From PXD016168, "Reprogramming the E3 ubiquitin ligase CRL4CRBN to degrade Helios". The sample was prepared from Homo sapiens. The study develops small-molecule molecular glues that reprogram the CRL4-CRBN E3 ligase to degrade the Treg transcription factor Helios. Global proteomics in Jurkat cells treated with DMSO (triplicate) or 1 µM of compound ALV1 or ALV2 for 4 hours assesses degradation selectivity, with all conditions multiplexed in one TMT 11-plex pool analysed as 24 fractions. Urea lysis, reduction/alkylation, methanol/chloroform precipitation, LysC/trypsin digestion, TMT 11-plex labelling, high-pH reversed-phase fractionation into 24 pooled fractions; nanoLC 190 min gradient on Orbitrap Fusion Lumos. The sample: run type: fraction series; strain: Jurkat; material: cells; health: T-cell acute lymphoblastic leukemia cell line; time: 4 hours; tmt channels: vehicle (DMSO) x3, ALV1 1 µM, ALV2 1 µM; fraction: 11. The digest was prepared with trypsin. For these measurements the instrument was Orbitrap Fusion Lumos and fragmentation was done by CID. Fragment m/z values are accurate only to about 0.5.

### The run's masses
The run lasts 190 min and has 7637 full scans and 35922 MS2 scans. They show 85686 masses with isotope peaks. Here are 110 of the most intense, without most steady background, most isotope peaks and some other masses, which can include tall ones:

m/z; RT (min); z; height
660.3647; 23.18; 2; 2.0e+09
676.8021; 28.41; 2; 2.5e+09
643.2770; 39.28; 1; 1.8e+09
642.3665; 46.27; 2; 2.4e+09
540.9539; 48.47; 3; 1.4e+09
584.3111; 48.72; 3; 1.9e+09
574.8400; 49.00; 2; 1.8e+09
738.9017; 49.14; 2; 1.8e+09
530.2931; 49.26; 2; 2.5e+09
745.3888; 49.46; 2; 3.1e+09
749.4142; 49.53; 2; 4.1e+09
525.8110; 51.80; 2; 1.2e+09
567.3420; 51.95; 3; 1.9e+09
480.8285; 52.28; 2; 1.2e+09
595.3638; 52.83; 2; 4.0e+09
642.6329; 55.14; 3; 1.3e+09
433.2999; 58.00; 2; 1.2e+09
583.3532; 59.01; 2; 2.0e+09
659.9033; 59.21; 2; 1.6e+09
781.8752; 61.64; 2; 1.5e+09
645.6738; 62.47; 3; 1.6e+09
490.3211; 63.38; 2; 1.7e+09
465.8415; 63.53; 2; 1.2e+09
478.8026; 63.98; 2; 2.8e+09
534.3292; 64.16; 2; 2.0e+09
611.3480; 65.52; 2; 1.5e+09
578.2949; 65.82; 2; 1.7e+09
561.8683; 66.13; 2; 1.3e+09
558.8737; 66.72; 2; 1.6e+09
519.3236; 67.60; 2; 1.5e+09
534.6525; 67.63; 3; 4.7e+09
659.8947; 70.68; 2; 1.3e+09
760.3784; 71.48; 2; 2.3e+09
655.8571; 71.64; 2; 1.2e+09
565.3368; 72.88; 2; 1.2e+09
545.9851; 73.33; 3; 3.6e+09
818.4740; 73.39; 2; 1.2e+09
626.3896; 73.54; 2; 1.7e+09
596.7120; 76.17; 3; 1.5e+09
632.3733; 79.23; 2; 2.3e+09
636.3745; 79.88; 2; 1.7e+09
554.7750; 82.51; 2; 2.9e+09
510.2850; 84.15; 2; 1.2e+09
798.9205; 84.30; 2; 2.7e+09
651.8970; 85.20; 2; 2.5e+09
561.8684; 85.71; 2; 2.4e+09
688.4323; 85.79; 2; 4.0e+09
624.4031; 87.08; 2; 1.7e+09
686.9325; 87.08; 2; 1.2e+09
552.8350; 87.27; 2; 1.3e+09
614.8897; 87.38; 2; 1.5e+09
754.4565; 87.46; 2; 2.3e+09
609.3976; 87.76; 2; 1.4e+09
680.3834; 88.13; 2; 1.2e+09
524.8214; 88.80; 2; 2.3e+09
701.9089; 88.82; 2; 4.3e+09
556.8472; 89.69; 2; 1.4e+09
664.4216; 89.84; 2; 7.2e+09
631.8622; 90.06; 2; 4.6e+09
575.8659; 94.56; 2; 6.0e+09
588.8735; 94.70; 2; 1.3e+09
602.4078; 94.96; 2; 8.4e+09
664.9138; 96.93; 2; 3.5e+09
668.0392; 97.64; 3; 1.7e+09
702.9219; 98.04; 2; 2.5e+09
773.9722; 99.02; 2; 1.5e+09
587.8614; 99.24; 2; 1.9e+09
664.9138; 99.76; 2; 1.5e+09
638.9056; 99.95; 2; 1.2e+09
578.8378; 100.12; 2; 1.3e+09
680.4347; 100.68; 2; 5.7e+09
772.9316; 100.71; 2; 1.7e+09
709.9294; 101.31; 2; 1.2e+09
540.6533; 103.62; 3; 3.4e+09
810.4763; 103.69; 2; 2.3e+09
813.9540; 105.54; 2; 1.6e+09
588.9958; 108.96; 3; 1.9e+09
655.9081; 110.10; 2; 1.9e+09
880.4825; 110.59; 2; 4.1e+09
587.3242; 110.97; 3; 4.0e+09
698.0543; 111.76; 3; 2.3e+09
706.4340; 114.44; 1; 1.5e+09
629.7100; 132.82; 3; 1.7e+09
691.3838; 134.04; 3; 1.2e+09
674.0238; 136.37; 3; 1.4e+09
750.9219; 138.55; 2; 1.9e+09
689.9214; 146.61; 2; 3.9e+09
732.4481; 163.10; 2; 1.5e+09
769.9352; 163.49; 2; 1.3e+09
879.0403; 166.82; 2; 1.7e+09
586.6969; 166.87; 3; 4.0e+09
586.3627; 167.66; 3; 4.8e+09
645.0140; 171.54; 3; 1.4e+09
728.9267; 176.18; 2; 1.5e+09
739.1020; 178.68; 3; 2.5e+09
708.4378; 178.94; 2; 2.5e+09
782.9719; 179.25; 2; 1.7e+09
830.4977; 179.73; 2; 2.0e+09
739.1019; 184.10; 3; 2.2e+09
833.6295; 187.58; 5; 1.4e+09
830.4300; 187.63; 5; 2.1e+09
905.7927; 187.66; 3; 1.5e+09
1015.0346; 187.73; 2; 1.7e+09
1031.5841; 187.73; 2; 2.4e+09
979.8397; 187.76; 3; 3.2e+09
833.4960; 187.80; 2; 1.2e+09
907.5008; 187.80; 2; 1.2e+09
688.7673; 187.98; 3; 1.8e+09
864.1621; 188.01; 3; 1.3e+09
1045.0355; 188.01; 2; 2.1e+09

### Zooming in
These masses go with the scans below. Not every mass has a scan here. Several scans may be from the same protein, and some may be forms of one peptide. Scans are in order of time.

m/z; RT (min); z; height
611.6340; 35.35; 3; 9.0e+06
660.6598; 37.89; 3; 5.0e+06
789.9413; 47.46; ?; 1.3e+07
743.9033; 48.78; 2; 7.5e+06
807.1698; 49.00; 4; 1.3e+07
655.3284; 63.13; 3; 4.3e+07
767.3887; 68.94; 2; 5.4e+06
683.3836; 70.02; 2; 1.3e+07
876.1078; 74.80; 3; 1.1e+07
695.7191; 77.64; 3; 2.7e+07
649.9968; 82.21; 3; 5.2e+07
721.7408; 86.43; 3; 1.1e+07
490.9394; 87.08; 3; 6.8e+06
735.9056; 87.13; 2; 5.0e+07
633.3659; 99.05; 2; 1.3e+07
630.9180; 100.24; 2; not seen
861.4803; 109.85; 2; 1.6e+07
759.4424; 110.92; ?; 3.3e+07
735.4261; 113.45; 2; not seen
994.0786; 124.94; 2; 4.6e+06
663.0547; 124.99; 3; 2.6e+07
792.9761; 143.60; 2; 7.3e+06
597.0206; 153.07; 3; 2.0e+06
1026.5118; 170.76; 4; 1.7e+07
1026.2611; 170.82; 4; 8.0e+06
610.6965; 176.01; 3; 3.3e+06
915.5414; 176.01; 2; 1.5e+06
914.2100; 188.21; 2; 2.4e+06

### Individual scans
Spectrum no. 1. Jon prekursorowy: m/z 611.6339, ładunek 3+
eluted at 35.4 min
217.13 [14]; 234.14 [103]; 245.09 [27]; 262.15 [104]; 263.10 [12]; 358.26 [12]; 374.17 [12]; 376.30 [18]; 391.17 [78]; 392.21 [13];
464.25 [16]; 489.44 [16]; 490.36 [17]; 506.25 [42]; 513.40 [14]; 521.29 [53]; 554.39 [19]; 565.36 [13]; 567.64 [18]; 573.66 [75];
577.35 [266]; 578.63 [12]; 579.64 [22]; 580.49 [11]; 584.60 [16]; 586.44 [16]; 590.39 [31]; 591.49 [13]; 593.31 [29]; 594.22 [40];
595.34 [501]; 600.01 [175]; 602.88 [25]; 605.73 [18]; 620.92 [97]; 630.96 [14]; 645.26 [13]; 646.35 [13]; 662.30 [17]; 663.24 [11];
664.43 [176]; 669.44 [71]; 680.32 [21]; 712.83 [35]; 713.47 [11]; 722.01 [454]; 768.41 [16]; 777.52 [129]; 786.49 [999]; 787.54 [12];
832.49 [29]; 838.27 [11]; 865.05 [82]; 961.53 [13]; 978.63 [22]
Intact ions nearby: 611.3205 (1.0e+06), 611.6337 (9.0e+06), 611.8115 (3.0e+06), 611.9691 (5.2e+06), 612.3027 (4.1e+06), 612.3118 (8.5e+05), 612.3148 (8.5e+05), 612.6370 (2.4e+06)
Labelled peaks: 786.49 = y12²⁺, 722.01 = y11²⁺, 577.35 = y8²⁺, 664.43 = y10²⁺, 777.52 = y12-H2O²⁺ or b7, 262.15 = b2, 234.14 = a2, 620.92 = y9²⁺, 391.17 = b3, 573.66 = y13³⁺, 506.25 = b4, 712.83 = y11-H2O²⁺, 593.31 = b5, 245.09 = b2-NH3, 680.32 = b6, 392.21 = b3 13C
Sequence: NFEDSSPETLEAHK(tmt)
Conf.: 99%
From: Importin-11 (IPO11, Q9UI26)

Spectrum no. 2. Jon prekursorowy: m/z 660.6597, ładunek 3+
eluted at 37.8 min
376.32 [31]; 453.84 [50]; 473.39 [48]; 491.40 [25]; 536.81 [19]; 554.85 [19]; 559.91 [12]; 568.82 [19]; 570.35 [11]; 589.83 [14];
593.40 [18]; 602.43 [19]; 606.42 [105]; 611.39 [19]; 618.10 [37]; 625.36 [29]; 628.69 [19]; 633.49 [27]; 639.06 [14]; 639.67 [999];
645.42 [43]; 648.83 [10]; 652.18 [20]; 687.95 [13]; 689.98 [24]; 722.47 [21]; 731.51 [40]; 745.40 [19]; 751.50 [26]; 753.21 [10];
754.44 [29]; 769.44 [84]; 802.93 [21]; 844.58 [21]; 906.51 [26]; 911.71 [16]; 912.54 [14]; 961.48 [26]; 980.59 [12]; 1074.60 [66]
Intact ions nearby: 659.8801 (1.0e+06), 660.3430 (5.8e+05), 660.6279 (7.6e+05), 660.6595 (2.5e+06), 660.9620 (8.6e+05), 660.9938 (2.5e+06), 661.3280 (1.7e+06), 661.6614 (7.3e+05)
Labelled peaks: 473.39 = y2, 731.51 = y4, 376.32 = y1, 625.36 = b8²⁺, 754.44 = b10²⁺, 689.98 = b9²⁺, 844.58 = y5, 802.93 = b11²⁺
Sequence: (tmt)-DC(cam)M(ox)LM(ox)SHLEEPK(tmt)
Conf.: 90%
From: Importin-11 (IPO11, Q9UI26)

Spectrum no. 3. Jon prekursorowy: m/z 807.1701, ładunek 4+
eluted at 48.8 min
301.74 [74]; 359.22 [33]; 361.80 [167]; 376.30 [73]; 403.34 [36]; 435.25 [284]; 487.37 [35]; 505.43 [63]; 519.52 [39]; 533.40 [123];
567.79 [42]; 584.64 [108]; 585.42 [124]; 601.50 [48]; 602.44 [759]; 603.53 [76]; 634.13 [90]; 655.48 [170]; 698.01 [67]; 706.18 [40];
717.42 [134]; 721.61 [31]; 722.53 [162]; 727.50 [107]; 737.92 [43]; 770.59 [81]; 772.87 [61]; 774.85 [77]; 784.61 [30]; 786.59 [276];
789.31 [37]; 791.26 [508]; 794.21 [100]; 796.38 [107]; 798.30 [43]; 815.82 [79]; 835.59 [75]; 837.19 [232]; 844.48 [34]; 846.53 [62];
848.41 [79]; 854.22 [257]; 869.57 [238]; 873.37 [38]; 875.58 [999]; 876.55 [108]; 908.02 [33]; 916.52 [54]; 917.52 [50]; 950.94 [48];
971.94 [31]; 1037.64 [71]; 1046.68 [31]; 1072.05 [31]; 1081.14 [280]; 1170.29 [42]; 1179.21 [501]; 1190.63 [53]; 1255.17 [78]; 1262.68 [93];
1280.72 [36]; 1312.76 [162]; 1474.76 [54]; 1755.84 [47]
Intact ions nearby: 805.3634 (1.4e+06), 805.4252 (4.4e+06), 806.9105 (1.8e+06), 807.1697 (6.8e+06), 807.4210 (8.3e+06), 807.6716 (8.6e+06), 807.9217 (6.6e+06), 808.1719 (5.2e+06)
Labelled peaks: 875.58 = b19³⁺, 602.44 = y3, 1179.21 = y17²⁺, 435.25 = b5²⁺, 1081.14 = y15²⁺, 786.59 = y17³⁺, 869.57 = b5, 837.19 = b18³⁺, 655.48 = b13³⁺, 361.80 = b4²⁺, 1312.76 = b19²⁺, 722.53 = b4, 717.42 = y4, 585.42 = b3, 533.40 = b7²⁺, 727.50 = b15³⁺, 794.21 = b17³⁺, 1262.68 = y9, 634.13 = b9²⁺, 770.59 = b16³⁺, 1255.17 = b18²⁺, 603.53 = y3 13C, 301.74 = y3²⁺, 376.30 = y1, 698.01 = b10²⁺, 505.43 = y2, 846.53 = y5, 1474.76 = y11, 1190.63 = b17²⁺, 737.92 = y11²⁺, 1170.29 = y17-H2O²⁺, 487.37 = y2-H2O, 1072.05 = y15-H2O²⁺, 1046.68 = y7
Sequence: (tmt)-ILEHM(ox)PVSNQK(tmt)PDTDEAEDPEK(tmt)
Conf.: 99%
From: Probable ATP-dependent RNA helicase DDX23 (DDX23, Q9BUQ8)

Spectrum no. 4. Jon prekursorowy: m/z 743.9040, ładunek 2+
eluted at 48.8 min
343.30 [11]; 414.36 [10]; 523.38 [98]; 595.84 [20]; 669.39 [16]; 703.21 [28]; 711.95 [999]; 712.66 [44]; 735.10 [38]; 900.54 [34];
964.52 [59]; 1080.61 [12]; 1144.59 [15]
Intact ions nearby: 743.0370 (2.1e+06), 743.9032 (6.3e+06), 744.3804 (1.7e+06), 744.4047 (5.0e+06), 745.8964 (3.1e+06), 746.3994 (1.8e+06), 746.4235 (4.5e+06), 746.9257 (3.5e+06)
Labelled peaks: 523.38 = y2, 964.52 = b7, 735.10 = precursor-H2O²⁺, 1144.59 = y8, 343.30 = b1, 414.36 = b2
Sequence: (tmt)-LASM(ox)SNDFK(tmt)
Conf.: 90%
From: Syntaxin-5 (STX5, Q13190)

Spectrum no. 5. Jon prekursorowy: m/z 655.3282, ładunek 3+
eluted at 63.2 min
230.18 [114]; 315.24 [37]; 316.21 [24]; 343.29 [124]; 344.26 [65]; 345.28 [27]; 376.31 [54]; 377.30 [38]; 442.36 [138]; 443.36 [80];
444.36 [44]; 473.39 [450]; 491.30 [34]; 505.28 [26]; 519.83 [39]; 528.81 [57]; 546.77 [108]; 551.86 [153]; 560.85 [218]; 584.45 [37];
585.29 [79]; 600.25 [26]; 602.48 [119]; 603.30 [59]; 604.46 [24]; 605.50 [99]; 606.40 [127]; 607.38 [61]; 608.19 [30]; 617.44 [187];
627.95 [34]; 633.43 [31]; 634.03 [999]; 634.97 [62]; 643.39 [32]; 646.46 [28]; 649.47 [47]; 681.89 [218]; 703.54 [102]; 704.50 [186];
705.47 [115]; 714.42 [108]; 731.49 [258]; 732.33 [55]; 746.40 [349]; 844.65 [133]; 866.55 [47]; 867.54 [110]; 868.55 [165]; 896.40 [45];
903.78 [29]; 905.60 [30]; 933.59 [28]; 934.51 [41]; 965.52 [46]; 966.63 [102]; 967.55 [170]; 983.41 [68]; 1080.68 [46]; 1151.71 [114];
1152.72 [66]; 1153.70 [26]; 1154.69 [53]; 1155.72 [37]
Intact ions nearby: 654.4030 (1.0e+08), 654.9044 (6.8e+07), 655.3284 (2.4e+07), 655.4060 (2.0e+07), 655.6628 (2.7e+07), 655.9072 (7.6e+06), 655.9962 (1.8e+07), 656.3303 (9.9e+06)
Compared with scan 2, the neutral mass is about 15.99 Da lighter. Shared peaks include that scan's y1, y2, y4 and y5. Shifted by that mass, divided by the ion's charge: scan 2's b8²⁺ to 617.44, b9²⁺ to 681.89, b10²⁺ to 746.40.
Labelled peaks: 473.39 = y2, 746.40 = b10²⁺, 731.49 = y4, 560.85 = b7²⁺, 681.89 = b9²⁺, 617.44 = b8²⁺, 868.55 = a5, 551.86 = b7-H2O²⁺, 844.65 = y5, 602.48 = y3, 714.42 = y4-NH3, 983.41 = b6, 603.30 = y3 13C, 732.33 = y4 13C, 376.31 = y1, 965.52 = b6-H2O, 896.40 = b5, 584.45 = y3-H2O, 491.30 = y6²⁺, 505.28 = b2
Sequence: (tmt)-DC(cam)M(ox)LMSHLEEPK(tmt)
Conf.: 75%
Also possible: (tmt)-DC(cam)MLM(ox)SHLEEPK(tmt) [20%]
From: Importin-11 (IPO11, Q9UI26)

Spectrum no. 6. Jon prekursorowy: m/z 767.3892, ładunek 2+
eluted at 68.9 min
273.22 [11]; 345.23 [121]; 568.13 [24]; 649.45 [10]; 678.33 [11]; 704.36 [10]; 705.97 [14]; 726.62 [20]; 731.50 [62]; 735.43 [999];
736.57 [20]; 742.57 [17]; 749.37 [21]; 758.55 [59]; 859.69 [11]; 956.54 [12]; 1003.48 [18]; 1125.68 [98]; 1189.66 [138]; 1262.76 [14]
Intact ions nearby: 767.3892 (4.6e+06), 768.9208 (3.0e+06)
Labelled peaks: 1189.66 = y10, 345.23 = b1, 758.55 = precursor-H2O²⁺, 1262.76 = b9, 678.33 = b3
Sequence: (tmt)-N(deam)WM(ox)NSLGVNPR
Conf.: 99%
From: Plastin-2 (LCP1, P13796)

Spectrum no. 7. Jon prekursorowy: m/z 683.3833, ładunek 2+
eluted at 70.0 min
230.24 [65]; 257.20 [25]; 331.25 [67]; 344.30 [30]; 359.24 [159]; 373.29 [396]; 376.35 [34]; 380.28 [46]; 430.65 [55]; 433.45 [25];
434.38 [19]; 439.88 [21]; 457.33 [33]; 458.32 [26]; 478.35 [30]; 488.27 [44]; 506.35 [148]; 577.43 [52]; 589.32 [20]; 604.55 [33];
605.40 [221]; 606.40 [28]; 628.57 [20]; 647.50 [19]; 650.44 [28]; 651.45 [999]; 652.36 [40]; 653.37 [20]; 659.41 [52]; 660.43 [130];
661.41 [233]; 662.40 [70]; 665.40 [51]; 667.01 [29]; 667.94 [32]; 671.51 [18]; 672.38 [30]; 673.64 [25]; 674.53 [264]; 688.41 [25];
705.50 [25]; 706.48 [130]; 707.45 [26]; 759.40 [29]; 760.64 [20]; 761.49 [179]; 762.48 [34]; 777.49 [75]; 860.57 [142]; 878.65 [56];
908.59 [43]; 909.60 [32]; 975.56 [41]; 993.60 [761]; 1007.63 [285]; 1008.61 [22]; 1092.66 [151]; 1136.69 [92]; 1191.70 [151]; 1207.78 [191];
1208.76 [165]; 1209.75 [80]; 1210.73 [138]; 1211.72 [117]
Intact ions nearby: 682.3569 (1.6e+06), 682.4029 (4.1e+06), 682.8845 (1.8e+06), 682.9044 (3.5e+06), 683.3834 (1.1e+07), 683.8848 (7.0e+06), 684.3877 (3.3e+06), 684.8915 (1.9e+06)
Labelled peaks: 993.60 = b7, 373.29 = y3, 1007.63 = y9, 674.53 = precursor-H2O²⁺, 605.40 = b3, 761.49 = y7, 359.24 = b1, 1191.70 = b9, 1092.66 = b8, 506.35 = b2, 860.57 = y8, 660.43 = y6, 706.48 = b4, 777.49 = b5, 331.25 = a1, 878.65 = b6, 577.43 = a3, 975.56 = b7-H2O, 762.48 = y7 13C, 478.35 = a2, 759.40 = b5-H2O, 606.40 = b3 13C, 707.45 = b4 13C, 257.20 = y2-NH3, 688.41 = b4-H2O, 1008.61 = y9 13C, 589.32 = y5
Sequence: (tmt)-Q(deam)FVTATDVVR
Conf.: 99%
From: Plastin-2 (LCP1, P13796)

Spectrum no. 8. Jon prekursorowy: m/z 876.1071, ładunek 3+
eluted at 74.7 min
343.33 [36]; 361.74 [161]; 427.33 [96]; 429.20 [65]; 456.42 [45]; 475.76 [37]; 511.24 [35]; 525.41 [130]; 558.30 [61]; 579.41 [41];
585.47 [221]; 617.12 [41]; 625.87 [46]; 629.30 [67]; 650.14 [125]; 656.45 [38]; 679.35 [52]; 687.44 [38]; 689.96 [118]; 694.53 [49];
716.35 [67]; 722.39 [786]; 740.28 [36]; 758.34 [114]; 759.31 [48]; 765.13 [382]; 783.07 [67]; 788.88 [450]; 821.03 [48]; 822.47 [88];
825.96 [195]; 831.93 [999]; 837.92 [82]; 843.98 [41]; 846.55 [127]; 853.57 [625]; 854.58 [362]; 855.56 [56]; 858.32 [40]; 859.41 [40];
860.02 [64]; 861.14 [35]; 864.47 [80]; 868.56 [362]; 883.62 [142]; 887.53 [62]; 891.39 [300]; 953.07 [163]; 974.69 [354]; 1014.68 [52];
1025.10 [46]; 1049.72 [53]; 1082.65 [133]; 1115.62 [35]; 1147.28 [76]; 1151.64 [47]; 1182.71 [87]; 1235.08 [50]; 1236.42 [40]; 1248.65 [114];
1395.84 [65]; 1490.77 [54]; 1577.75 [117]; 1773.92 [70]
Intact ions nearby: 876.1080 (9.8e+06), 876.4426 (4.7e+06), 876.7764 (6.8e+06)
Labelled peaks: 831.93 = b18³⁺, 722.39 = b15³⁺ or b4, 853.57 = b5, 788.88 = b17³⁺ or y12²⁺, 765.13 = b16³⁺, 854.58 = b5 13C, 868.56 = b11²⁺, 974.69 = b13²⁺, 891.39 = y8, 585.47 = b3, 953.07 = y15²⁺, 361.74 = b4²⁺, 1082.65 = b15²⁺, 525.41 = b7²⁺, 650.14 = b13³⁺, 689.96 = b10²⁺, 1577.75 = y12, 1248.65 = y9, 427.33 = b5²⁺, 1182.71 = b17²⁺, 1147.28 = b16²⁺, 1773.92 = y14, 887.53 = y14²⁺, 1490.77 = y11, 1049.72 = b7, 679.35 = y6, 694.53 = a4, 1025.10 = b14²⁺, 625.87 = b9²⁺, 456.42 = b2, 475.76 = b6²⁺, 343.33 = b1
Sequence: (tmt)-ILEHMPVSNQK(tmt)PDTDEAED
Conf.: 99%
From: Probable ATP-dependent RNA helicase DDX23 (DDX23, Q9BUQ8)

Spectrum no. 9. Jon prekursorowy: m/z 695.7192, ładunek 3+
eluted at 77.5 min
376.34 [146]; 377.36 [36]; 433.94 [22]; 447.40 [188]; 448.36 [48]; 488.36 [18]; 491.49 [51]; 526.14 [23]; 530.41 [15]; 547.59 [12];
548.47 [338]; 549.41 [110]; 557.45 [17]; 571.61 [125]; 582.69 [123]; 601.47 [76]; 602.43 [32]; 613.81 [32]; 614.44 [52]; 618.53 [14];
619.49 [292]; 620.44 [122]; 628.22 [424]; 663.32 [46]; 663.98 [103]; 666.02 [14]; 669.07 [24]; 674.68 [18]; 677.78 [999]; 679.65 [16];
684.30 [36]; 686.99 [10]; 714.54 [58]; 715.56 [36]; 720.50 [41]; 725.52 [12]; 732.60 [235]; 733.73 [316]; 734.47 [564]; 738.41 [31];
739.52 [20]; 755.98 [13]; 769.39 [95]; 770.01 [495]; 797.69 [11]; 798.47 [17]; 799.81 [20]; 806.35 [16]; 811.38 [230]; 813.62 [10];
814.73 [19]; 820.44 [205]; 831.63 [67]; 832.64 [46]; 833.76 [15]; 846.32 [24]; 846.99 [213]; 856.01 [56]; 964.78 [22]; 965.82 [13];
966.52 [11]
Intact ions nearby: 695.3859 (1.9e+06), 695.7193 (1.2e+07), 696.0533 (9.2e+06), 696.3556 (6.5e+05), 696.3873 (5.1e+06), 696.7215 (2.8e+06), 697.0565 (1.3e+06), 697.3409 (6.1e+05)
Labelled peaks: 677.78 = b9²⁺, 628.22 = b8²⁺, 548.47 = y3, 733.73 = b10²⁺, 619.49 = y4, 732.60 = y5, 447.40 = y2, 376.34 = y1, 571.61 = b7²⁺, 620.44 = y4 13C, 549.41 = y3 13C, 769.39 = b11²⁺, 831.63 = y6, 714.54 = y5-H2O, 491.49 = b6²⁺, 448.36 = y2 13C, 832.64 = y6 13C, 720.50 = b4-H2O, 377.36 = y1 13C, 738.41 = b4, 433.94 = b5²⁺
Sequence: (tmt)-EELHQDC(cam)LVLATAK(tmt)
Conf.: 99%
From: Gem-associated protein 5 (GEMIN5, Q8TEQ6)

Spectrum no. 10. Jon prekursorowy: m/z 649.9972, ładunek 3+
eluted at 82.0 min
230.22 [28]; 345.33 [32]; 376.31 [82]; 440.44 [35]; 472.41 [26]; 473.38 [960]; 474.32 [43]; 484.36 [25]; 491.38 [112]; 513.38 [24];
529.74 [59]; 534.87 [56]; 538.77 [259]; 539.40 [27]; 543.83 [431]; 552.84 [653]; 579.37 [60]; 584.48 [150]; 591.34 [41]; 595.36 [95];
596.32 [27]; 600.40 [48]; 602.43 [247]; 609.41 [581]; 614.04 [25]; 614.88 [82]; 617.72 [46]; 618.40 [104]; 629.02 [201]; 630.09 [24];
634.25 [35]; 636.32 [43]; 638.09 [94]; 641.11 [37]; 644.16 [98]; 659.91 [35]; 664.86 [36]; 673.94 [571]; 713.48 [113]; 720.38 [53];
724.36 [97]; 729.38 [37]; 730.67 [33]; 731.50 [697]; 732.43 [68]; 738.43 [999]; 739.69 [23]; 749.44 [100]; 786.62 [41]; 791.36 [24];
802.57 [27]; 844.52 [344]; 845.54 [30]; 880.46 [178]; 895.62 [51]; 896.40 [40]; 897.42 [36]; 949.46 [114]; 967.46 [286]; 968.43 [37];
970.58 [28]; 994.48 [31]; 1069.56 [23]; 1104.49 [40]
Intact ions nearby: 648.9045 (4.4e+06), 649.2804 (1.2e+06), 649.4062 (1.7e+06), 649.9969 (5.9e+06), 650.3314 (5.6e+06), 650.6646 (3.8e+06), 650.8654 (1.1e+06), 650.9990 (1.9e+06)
Against scan 2, the neutral mass is about 31.99 Da lighter. Recurring here: scan 2's y1, y2, y4 and y5. Shifted by that mass, divided by the ion's charge: that scan's b8²⁺ to 609.41, b9²⁺ to 673.94, b10²⁺ to 738.43.
Labelled peaks: 738.43 = b10²⁺, 473.38 = y2, 731.50 = y4, 552.84 = b7²⁺, 609.41 = b8²⁺, 673.94 = b9²⁺, 543.83 = b7-H2O²⁺, 844.52 = y5, 967.46 = b6, 602.43 = y3, 880.46 = b5, 584.48 = y3-H2O, 949.46 = b6-H2O, 713.48 = y4-H2O or y10-H2O²⁺, 491.38 = y6²⁺, 618.40 = b3-H2O, 749.44 = b4, 644.16 = precursor-H2O³⁺, 376.31 = y1, 732.43 = y4 13C, 534.87 = y7²⁺, 474.32 = y2 13C, 636.32 = b3, 1104.49 = b7, 968.43 = b6 13C, 345.33 = b1, 845.54 = y5 13C, 802.57 = y11²⁺, 484.36 = b6²⁺
Sequence: (tmt)-DC(cam)MLMSHLEEPK(tmt)
Conf.: 99%
From: Importin-11 (IPO11, Q9UI26)

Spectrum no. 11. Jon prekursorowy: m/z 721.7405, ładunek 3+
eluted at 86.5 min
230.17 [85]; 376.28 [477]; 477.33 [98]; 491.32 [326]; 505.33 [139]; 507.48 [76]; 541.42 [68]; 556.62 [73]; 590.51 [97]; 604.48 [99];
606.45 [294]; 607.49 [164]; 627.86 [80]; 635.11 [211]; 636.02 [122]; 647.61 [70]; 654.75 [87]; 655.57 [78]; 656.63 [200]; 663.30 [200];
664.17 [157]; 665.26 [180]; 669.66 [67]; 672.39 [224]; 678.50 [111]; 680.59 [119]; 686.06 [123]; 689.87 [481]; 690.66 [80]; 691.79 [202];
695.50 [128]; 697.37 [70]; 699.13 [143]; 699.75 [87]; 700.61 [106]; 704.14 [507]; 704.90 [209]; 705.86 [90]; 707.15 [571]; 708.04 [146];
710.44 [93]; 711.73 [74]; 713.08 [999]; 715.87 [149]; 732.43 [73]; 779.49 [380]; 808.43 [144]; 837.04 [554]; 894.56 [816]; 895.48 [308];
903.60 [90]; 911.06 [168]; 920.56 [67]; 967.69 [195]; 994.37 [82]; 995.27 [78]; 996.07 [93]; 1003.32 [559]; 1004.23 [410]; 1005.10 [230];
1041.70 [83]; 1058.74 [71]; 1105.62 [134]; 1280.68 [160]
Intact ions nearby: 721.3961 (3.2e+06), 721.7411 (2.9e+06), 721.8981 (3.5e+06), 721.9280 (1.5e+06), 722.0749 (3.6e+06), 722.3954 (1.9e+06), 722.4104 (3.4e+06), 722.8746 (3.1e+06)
Labelled peaks: 713.08 = b11-H2O²⁺, 894.56 = b14²⁺, 837.04 = b13²⁺, 376.28 = y1, 779.49 = b12²⁺, 491.32 = y2, 606.45 = y3, 635.11 = b9²⁺, 911.06 = y14²⁺, 715.87 = precursor-H2O³⁺, 808.43 = y5, 1105.62 = y8, 680.59 = b4-NH3, 678.50 = b10²⁺, 1058.74 = b7, 697.37 = b4, 541.42 = b3
Sequence: (tmt)-LVVRPYTPISSDDDK(tmt)
Conf.: 99%
From: NADH-cytochrome b5 reductase 3 (CYB5R3, P00387)

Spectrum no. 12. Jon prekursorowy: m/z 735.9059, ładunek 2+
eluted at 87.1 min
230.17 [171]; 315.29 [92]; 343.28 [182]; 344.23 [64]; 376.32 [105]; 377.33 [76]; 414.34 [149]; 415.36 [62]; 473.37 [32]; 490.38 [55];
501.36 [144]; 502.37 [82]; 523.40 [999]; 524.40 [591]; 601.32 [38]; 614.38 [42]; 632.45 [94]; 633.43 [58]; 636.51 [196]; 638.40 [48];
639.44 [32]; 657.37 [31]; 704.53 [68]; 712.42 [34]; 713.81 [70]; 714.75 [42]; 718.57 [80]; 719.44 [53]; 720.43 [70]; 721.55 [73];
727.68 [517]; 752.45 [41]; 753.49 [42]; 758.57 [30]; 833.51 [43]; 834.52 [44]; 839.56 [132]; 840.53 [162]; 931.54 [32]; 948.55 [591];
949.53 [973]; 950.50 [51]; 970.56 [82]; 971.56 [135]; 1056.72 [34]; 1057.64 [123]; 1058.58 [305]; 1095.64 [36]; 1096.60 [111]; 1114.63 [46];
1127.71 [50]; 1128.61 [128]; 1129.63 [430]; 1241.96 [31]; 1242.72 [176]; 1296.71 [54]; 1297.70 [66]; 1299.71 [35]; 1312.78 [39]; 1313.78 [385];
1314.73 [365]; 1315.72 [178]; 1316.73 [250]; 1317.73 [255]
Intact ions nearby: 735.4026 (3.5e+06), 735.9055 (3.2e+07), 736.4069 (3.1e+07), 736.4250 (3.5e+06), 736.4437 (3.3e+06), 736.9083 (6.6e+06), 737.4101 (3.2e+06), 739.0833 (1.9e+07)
Compared with scan 4, the neutral mass is about 16.00 Da lighter. The peaks in common include that scan's b1, b2 and y2. Moved by the same mass: scan 4's b7 to 948.55, y8 to 1128.61.
Labelled peaks: 523.40 = y2, 948.55 = b7, 343.28 = b1, 414.34 = b2, 501.36 = b3, 839.56 = y5, 1128.61 = y8, 1057.64 = y7, 376.32 = y1, 632.45 = b4, 315.29 = a1, 970.56 = y6, 719.44 = b5, 638.40 = y3, 833.51 = b6, 614.38 = b4-H2O, 752.45 = y4, 1095.64 = b8, 931.54 = b7-NH3, 473.37 = a3
Sequence: (tmt)-LASMSNDFK(tmt)
Conf.: 99%
From: Syntaxin-5 (STX5, Q13190)

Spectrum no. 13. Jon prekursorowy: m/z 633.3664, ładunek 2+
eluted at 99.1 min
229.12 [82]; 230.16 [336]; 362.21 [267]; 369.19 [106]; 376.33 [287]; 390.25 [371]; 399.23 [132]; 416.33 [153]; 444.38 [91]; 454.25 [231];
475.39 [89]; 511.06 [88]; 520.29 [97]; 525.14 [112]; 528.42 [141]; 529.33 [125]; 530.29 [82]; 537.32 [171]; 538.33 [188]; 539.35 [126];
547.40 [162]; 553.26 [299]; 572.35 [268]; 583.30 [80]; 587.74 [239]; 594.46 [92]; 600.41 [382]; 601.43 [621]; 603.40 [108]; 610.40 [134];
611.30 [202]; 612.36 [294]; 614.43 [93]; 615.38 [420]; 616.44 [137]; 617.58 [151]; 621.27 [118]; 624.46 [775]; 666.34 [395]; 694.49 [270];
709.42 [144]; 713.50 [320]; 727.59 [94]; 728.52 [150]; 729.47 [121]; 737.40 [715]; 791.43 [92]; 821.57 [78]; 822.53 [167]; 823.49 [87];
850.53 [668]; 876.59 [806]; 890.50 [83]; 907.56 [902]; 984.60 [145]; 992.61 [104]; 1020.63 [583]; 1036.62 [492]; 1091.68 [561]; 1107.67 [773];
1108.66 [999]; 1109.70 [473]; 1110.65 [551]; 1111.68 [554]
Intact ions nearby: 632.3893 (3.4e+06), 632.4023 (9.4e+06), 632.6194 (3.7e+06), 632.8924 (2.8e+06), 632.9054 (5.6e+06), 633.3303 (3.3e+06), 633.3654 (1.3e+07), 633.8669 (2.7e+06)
Labelled peaks: 907.56 = b6, 876.59 = y8, 624.46 = precursor-H2O²⁺, 737.40 = b4, 850.53 = b5, 1020.63 = b7, 1091.68 = b8, 666.34 = b3, 600.41 = y6, 390.25 = b1, 713.50 = y7, 553.26 = b2, 362.21 = a1, 822.53 = a5, 416.33 = y4, 709.42 = a4, 399.23 = y4-NH3, 992.61 = a7, 583.30 = y6-NH3
Sequence: (tmt)-C(cam)YIALGLAR
Conf.: 99%
From: SPRY domain-containing protein 3 (SPRYD3, Q8NCJ5)

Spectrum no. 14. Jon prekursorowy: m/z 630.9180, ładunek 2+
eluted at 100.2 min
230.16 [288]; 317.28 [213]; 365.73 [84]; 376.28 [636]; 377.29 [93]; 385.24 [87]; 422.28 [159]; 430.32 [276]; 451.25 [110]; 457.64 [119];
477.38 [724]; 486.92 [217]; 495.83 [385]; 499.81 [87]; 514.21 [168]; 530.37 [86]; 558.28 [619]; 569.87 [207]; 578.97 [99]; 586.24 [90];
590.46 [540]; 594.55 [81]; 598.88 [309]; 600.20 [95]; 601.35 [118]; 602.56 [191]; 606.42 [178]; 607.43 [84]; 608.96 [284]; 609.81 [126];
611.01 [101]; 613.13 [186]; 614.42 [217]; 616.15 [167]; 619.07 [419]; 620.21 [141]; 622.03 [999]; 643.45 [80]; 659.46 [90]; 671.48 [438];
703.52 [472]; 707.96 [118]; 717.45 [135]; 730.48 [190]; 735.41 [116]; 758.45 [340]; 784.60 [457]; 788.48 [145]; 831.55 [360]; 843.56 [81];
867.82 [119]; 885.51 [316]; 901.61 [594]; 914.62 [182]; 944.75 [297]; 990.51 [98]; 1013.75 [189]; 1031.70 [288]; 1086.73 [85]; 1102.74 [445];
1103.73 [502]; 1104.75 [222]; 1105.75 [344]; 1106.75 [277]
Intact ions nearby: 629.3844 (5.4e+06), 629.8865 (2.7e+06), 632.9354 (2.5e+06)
Labelled peaks: 622.03 = precursor-H2O²⁺, 477.38 = y2, 376.28 = y1, 558.28 = b3, 590.46 = y3, 703.52 = y4, 784.60 = b5, 671.48 = b4, 831.55 = y5, 885.51 = b6, 944.75 = y6, 430.32 = b2, 317.28 = b1, 377.29 = y1 13C, 530.37 = a3, 643.45 = a4
Sequence: (tmt)-SLQLLTK(tmt)
Conf.: 50%
Also possible: (tmt)-SLQLITK(tmt) [50%]
From: Testis-expressed protein 15 (TEX15, Q9BXT5) (or a close relative)

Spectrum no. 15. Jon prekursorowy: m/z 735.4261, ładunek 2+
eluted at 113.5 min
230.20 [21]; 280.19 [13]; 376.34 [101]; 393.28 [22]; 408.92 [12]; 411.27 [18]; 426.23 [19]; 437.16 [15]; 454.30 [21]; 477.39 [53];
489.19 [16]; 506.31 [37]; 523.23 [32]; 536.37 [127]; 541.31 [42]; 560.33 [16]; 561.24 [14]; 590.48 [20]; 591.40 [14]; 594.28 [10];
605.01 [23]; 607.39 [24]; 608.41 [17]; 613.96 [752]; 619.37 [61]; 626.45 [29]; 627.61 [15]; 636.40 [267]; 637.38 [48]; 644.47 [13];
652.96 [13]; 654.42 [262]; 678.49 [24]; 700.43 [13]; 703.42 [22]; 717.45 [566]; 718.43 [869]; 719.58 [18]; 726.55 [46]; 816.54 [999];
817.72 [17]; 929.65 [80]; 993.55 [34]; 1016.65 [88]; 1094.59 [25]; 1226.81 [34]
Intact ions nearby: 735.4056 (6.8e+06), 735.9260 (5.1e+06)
Labelled peaks: 816.54 = y5, 613.96 = y9²⁺, 636.40 = b6-H2O, 654.42 = b6, 376.34 = y1, 1016.65 = y7, 929.65 = y6, 477.39 = y2, 726.55 = precursor-H2O²⁺, 541.31 = b5, 1226.81 = y9, 993.55 = b9, 523.23 = b5-H2O, 626.45 = a6, 1094.59 = b10, 678.49 = y10²⁺, 605.01 = y9-H2O²⁺, 454.30 = b4, 590.48 = y3, 817.72 = y5 13C
Sequence: NEPLSLPELTK(tmt)
Conf.: 99%
From: Gem-associated protein 5 (GEMIN5, Q8TEQ6)

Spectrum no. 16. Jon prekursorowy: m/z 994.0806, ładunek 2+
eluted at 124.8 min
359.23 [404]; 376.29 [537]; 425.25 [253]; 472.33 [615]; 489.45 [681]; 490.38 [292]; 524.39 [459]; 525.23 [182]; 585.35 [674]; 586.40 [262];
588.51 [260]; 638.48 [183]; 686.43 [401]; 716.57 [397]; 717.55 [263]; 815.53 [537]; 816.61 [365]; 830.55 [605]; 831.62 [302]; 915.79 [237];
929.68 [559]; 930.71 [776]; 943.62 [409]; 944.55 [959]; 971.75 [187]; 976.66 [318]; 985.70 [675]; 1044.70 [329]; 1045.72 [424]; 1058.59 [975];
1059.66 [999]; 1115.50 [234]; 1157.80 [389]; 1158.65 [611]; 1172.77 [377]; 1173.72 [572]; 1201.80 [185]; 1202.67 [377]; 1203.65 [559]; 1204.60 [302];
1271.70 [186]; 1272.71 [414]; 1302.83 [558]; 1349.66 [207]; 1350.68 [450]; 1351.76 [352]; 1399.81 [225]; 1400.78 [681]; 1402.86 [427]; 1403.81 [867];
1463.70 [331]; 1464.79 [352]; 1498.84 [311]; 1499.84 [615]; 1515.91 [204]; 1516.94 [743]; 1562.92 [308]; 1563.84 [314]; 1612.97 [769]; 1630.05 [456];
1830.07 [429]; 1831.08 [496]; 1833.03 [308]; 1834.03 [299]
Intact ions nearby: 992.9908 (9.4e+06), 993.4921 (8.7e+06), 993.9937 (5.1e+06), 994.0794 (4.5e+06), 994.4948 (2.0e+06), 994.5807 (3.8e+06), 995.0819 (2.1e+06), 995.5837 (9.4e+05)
Labelled peaks: 1058.59 = b7, 489.45 = y2, 585.35 = b3, 472.33 = b2, 830.55 = y6, 929.68 = y7, 376.29 = y1, 815.53 = b5, 1402.86 = y11, 943.62 = b6, 359.23 = b1, 686.43 = b4, 716.57 = y5, 1157.80 = b8, 1172.77 = y9, 816.61 = b5 13C, 1044.70 = y8, 1498.84 = b12, 831.62 = y6 13C, 490.38 = y2 13C, 586.40 = b3 13C, 588.51 = y3, 1399.81 = b11, 1515.91 = y12, 1271.70 = b9
Sequence: (tmt)-EILTEQDVNGAVLK(tmt)
Conf.: 99%
From: Sterile alpha motif domain-containing protein 9 (SAMD9, Q5K651)

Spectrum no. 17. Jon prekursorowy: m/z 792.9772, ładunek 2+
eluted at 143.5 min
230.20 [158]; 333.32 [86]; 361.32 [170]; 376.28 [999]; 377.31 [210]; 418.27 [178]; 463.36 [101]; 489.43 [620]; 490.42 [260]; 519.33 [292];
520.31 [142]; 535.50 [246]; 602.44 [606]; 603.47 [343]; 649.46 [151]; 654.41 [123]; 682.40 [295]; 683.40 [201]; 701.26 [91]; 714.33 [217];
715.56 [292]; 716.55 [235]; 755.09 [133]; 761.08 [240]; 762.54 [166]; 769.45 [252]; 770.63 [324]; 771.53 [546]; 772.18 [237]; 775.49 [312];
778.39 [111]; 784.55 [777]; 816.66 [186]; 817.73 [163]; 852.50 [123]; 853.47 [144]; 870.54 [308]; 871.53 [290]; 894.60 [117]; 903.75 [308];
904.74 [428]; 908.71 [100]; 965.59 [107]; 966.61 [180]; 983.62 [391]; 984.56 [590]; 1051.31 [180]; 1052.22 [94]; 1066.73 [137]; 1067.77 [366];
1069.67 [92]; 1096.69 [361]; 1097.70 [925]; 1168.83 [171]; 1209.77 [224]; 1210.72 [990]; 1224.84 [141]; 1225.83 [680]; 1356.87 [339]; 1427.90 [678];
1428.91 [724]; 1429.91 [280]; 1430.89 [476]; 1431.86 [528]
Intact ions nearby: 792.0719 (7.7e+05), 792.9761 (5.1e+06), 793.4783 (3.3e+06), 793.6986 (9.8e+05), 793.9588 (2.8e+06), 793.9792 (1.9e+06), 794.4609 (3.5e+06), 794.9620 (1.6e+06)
Labelled peaks: 376.28 = y1, 489.43 = y2, 602.44 = y3, 983.62 = b7, 1096.69 = b8, 870.54 = b6, 903.75 = y6, 682.40 = b4, 715.56 = y4, 519.33 = b3, 490.42 = y2 13C, 769.45 = b5, 1209.77 = b9, 377.31 = y1 13C, 816.66 = y5, 418.27 = b2, 361.32 = b1, 1224.84 = y9, 1066.73 = y7, 852.50 = b6-H2O, 654.41 = a4, 965.59 = b7-H2O, 333.32 = a1
Sequence: (tmt)-MGTYSTILIK(tmt)
Conf.: 90%
Also possible: (tmt)-MGTYSTLLIK(tmt) [5%]
From: Sterile alpha motif domain-containing protein 9 (SAMD9, Q5K651) (or a close relative)

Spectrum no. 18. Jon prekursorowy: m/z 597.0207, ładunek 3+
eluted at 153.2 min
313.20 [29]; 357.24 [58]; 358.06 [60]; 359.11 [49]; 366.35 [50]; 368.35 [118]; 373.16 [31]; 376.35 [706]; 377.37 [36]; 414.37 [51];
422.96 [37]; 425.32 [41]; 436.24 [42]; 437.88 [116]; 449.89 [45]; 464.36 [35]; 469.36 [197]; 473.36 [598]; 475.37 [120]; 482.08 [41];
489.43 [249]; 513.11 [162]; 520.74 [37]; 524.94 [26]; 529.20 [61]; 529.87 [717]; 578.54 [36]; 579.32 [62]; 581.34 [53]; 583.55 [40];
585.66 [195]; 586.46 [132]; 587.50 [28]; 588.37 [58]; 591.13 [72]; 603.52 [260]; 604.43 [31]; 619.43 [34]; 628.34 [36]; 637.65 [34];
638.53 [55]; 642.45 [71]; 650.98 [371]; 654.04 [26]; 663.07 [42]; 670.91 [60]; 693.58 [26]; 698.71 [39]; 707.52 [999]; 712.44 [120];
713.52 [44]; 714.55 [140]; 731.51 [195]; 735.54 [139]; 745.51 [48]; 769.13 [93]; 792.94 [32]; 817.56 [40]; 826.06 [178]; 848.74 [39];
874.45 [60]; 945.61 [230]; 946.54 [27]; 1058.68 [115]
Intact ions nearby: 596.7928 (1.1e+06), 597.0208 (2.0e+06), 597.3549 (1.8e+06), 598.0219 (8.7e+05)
Labelled peaks: 707.52 = b11²⁺, 529.87 = b8²⁺, 376.35 = y1, 473.36 = b7²⁺, 650.98 = b10²⁺, 603.52 = y3, 489.43 = y2, 945.61 = b7, 731.51 = y4, 437.88 = b6²⁺, 1058.68 = b8, 874.45 = b6, 366.35 = y4²⁺, 745.51 = b5, 377.37 = y1 13C, 604.43 = y3 13C, 946.54 = b7 13C
Sequence: (tmt)-DLSTVEALQNLK(tmt)
Conf.: 99%
From: Acidic leucine-rich nuclear phosphoprotein 32 family member E (ANP32E, Q9BTT0)

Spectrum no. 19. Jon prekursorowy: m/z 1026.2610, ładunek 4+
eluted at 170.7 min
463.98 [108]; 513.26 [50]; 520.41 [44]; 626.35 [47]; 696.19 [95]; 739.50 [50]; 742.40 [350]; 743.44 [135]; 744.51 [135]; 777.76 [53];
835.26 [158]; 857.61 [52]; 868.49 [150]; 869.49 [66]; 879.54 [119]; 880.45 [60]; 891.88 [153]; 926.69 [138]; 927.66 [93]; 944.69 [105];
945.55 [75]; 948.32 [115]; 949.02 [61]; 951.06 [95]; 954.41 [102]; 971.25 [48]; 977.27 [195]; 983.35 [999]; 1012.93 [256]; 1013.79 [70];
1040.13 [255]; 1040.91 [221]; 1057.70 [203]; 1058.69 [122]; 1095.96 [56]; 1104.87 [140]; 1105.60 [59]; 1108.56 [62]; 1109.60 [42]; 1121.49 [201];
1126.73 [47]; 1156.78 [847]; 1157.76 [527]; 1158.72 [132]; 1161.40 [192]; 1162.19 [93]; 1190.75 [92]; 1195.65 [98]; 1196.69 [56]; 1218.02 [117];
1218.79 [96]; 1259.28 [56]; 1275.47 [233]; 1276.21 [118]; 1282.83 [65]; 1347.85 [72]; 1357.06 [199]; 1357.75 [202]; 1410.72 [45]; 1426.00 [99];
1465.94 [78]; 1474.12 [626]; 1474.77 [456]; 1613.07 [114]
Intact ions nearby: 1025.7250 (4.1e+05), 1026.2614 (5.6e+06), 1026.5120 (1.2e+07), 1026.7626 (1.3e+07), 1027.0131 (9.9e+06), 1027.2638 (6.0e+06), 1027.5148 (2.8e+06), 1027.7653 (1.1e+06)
Labelled peaks: 1156.78 = b9, 1474.12 = y27²⁺, 1157.76 = b9 13C, 742.40 = y7, 1012.93 = b16²⁺, 1040.13 = y20²⁺, 1275.47 = y24²⁺, 1057.70 = b8, 1357.06 = y25²⁺, 1161.40 = y22²⁺, 835.26 = b13²⁺, 891.88 = b14²⁺, 1104.87 = y21²⁺, 926.69 = b7-H2O or y18²⁺, 743.44 = y7 13C, 1058.69 = b8 13C, 879.54 = y8, 1218.02 = y23²⁺, 948.32 = b15²⁺, 944.69 = b7, 1195.65 = y12, 696.19 = b11²⁺, 945.55 = b7 13C, 1347.85 = y25-H2O²⁺, 1108.56 = y11, 880.45 = y8 13C, 1196.69 = y12 13C, 777.76 = b12²⁺, 857.61 = b6, 1410.72 = y14, 1109.60 = y11 13C
Sequence: (tmt)-LQGSELSLVPHYDILEPEELAENTSGGDHPSTQGPR
Conf.: 90%
From: Protein mono-ADP-ribosyltransferase PARP10 (PARP10, Q53GL7)

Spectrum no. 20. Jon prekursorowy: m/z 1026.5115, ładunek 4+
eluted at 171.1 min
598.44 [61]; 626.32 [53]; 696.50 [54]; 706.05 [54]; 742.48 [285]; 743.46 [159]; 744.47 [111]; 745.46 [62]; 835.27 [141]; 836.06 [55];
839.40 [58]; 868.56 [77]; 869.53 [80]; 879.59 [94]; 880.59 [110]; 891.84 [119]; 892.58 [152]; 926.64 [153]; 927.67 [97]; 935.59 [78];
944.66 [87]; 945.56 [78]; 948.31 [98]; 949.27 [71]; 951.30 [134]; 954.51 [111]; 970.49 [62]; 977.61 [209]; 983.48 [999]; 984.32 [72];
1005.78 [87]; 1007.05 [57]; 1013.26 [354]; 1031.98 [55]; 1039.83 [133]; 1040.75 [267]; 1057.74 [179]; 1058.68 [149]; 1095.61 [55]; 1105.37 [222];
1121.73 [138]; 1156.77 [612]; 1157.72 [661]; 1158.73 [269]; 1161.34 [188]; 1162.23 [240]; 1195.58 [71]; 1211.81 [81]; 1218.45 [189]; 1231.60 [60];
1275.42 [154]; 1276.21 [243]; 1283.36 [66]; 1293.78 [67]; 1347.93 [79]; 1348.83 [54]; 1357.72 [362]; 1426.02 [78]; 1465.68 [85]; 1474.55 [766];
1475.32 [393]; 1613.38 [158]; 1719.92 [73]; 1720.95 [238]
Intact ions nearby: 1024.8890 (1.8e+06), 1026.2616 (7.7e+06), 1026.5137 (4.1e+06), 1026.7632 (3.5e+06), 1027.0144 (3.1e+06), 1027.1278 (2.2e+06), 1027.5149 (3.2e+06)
Labelled peaks: 1156.77 = b9, 742.48 = y7, 977.61 = y9-NH3, 1161.34 = y22²⁺, 1057.74 = b8, 743.46 = y7 13C, 1275.42 = y24²⁺, 926.64 = b7-H2O, 1058.68 = b8 13C, 835.27 = b13²⁺, 1039.83 = y20²⁺ or b8-H2O, 891.84 = b14²⁺, 948.31 = b15²⁺, 927.67 = b7-H2O 13C, 879.59 = y8, 944.66 = b7, 1195.58 = y12, 1095.61 = y21-H2O²⁺, 706.05 = y14²⁺
Sequence: (tmt)-LQGSELSLVPHYDILEPEELAENTSGGDHPSTQGPR with an M+1 precursor
Conf.: 40%
Also possible: (tmt)-LQ(deam)GSELSLVPHYDILEPEELAENTSGGDHPSTQGPR [30%]; something else [30%]
From: Protein mono-ADP-ribosyltransferase PARP10 (PARP10, Q53GL7), if the peptide is right

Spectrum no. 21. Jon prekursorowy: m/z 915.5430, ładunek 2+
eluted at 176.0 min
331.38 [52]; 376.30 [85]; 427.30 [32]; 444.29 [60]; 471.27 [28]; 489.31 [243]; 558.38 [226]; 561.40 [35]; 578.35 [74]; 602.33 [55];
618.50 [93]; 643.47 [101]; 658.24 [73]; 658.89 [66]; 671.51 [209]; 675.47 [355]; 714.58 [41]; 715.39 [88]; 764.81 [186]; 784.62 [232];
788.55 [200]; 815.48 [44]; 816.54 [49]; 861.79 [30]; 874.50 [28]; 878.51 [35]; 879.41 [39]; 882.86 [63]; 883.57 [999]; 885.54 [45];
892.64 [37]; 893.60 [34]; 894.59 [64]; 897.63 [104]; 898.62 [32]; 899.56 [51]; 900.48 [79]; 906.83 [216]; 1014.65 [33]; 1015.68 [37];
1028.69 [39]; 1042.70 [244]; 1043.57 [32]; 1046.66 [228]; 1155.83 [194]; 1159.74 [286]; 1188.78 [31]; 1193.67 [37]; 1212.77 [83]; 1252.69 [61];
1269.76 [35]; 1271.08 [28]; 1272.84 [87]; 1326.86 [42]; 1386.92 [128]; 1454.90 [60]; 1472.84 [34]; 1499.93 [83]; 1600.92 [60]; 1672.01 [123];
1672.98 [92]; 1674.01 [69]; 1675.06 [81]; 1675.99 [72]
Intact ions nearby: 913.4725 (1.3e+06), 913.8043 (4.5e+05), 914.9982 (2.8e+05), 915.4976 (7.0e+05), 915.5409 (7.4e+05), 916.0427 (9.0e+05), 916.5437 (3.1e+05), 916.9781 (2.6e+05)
Labelled peaks: 675.47 = y5, 1159.74 = y9, 1042.70 = b7, 784.62 = b5, 1046.66 = y8, 558.38 = b3, 906.83 = precursor-H2O²⁺, 671.51 = b4, 788.55 = y6, 1155.83 = b8, 1386.92 = y11, 643.47 = a4, 618.50 = y4, 1272.84 = y10, 376.30 = y1, 1499.93 = y12, 1212.77 = b9, 1252.69 = b10-NH3, 1454.90 = b12, 444.29 = b2, 331.38 = b1, 899.56 = y7-H2O, 1326.86 = b11, 1028.69 = y8-H2O, 561.40 = y3, 1269.76 = b10, 1014.65 = a7, 1043.57 = b7 13C
Sequence: (tmt)-TLNILEEIGGGQK(tmt)
Conf.: 99%
From: Plastin-2 (LCP1, P13796)

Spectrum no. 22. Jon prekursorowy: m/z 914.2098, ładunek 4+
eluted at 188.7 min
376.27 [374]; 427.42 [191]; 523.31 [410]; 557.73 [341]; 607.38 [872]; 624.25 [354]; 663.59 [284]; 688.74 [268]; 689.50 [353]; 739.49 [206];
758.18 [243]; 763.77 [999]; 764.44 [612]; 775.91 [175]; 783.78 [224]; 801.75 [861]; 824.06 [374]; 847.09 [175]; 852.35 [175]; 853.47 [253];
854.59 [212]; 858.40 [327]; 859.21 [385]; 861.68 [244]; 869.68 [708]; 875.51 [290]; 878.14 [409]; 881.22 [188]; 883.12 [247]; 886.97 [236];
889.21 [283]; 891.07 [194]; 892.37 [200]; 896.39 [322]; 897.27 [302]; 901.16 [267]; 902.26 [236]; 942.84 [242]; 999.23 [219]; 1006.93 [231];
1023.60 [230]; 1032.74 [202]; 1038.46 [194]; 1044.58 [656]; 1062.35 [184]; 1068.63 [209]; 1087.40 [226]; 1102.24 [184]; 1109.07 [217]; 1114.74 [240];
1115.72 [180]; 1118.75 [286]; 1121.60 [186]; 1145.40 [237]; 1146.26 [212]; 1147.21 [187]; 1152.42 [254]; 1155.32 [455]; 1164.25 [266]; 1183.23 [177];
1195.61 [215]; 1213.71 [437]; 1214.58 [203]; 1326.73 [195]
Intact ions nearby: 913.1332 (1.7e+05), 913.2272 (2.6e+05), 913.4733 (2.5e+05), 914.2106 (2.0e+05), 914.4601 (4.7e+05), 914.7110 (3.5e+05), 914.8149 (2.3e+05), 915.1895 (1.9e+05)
Labelled peaks: 607.38 = b9²⁺ or y3-NH3, 1044.58 = b16²⁺, 1213.71 = b9, 523.31 = y2, 376.27 = y1, 624.25 = y3, 1164.25 = y18²⁺, 1152.42 = y8, 853.47 = y5, 1114.74 = b8, 1023.60 = y7, 1195.61 = b9-H2O, 739.49 = y4, 1214.58 = b9 13C, 1326.73 = b10 or y21²⁺, 427.42 = y5²⁺, 1115.72 = b8 13C
Sequence: (tmt)-SPEEVTELVLDNC(cam)LC(cam)VNGEIEGLNDTFK(tmt) with an M+1 precursor
Conf.: 85%
Also possible: (tmt)-SPEEVTELVLDNC(cam)LC(cam)VN(deam)GEIEGLNDTFK(tmt) [5%]
From: Acidic leucine-rich nuclear phosphoprotein 32 family member E (ANP32E, Q9BTT0)

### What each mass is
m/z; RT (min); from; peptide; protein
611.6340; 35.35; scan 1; NFEDSSPETLEAHK(tmt); IPO11
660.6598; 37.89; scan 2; (tmt)-DC(cam)M(ox)LM(ox)SHLEEPK(tmt); IPO11
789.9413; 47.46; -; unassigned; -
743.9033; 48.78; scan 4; (tmt)-LASM(ox)SNDFK(tmt); STX5
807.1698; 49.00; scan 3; (tmt)-ILEHM(ox)PVSNQK(tmt)PDTDEAEDPEK(tmt); DDX23
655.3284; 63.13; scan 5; (tmt)-DC(cam)M(ox)LMSHLEEPK(tmt) (site uncertain); IPO11
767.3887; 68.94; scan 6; (tmt)-N(deam)WM(ox)NSLGVNPR; LCP1
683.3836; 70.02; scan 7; (tmt)-Q(deam)FVTATDVVR; LCP1
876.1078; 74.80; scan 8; (tmt)-ILEHMPVSNQK(tmt)PDTDEAED; DDX23
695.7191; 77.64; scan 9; (tmt)-EELHQDC(cam)LVLATAK(tmt); GEMIN5
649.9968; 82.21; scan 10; (tmt)-DC(cam)MLMSHLEEPK(tmt); IPO11
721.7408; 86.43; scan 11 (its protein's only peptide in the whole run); (tmt)-LVVRPYTPISSDDDK(tmt); CYB5R3 (rests on one peptide)
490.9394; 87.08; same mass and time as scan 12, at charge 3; (tmt)-LASMSNDFK(tmt); STX5
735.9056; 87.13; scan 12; (tmt)-LASMSNDFK(tmt); STX5
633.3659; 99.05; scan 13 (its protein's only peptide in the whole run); (tmt)-C(cam)YIALGLAR; SPRYD3 (rests on one peptide)
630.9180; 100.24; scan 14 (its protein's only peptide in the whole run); (tmt)-SLQLLTK(tmt) (I or L uncertain); TEX15 (or a close relative) (rests on one peptide)
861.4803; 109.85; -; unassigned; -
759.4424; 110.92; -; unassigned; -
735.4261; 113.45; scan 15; NEPLSLPELTK(tmt); GEMIN5
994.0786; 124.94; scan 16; (tmt)-EILTEQDVNGAVLK(tmt); SAMD9
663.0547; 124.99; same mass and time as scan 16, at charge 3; (tmt)-EILTEQDVNGAVLK(tmt); SAMD9
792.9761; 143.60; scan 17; (tmt)-MGTYSTILIK(tmt); SAMD9 (or a close relative)
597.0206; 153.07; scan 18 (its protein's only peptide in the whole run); (tmt)-DLSTVEALQNLK(tmt); ANP32E (rests on one peptide)
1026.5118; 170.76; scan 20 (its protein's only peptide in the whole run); (tmt)-LQGSELSLVPHYDILEPEELAENTSGGDHPSTQGPR with an M+1 precursor (only a guess); PARP10, if the peptide is right (rests on one peptide)
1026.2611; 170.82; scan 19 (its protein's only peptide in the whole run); (tmt)-LQGSELSLVPHYDILEPEELAENTSGGDHPSTQGPR; PARP10 (rests on one peptide)
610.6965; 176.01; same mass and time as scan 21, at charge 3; (tmt)-TLNILEEIGGGQK(tmt); LCP1
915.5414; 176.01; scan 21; (tmt)-TLNILEEIGGGQK(tmt); LCP1
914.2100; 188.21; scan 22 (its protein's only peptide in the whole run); (tmt)-SPEEVTELVLDNC(cam)LC(cam)VNGEIEGLNDTFK(tmt) with an M+1 precursor; ANP32E (rests on one peptide)

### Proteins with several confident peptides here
- Scans 1, 2, 5 and 10: 2 peptides of Importin-11 (IPO11, Q9UI26). These scans cover residues 338-351 and 893-904 of its 975 residues.
- Scans 3 and 8: 2 peptides of Probable ATP-dependent RNA helicase DDX23 (DDX23, Q9BUQ8). These scans cover residues 566-587 of its 820 residues.
- Scans 6, 7 and 21: 3 peptides of Plastin-2 (LCP1, P13796). These scans cover residues 348-357, 402-412 and 503-515 of its 627 residues.
- Scans 9 and 15: 2 peptides of Gem-associated protein 5 (GEMIN5, Q8TEQ6). These scans cover residues 861-874 and 1426-1436 of its 1508 residues.
- Scans 16 and 17: 2 peptides of Sterile alpha motif domain-containing protein 9 (SAMD9, Q5K651). These scans cover residues 34-47 and 960-969 of its 1589 residues. 1 of the peptides could also come from a close relative.
- Scans 18 and 22: 2 peptides of Acidic leucine-rich nuclear phosphoprotein 32 family member E (ANP32E, Q9BTT0). These scans cover residues 15-42 and 102-113 of its 268 residues.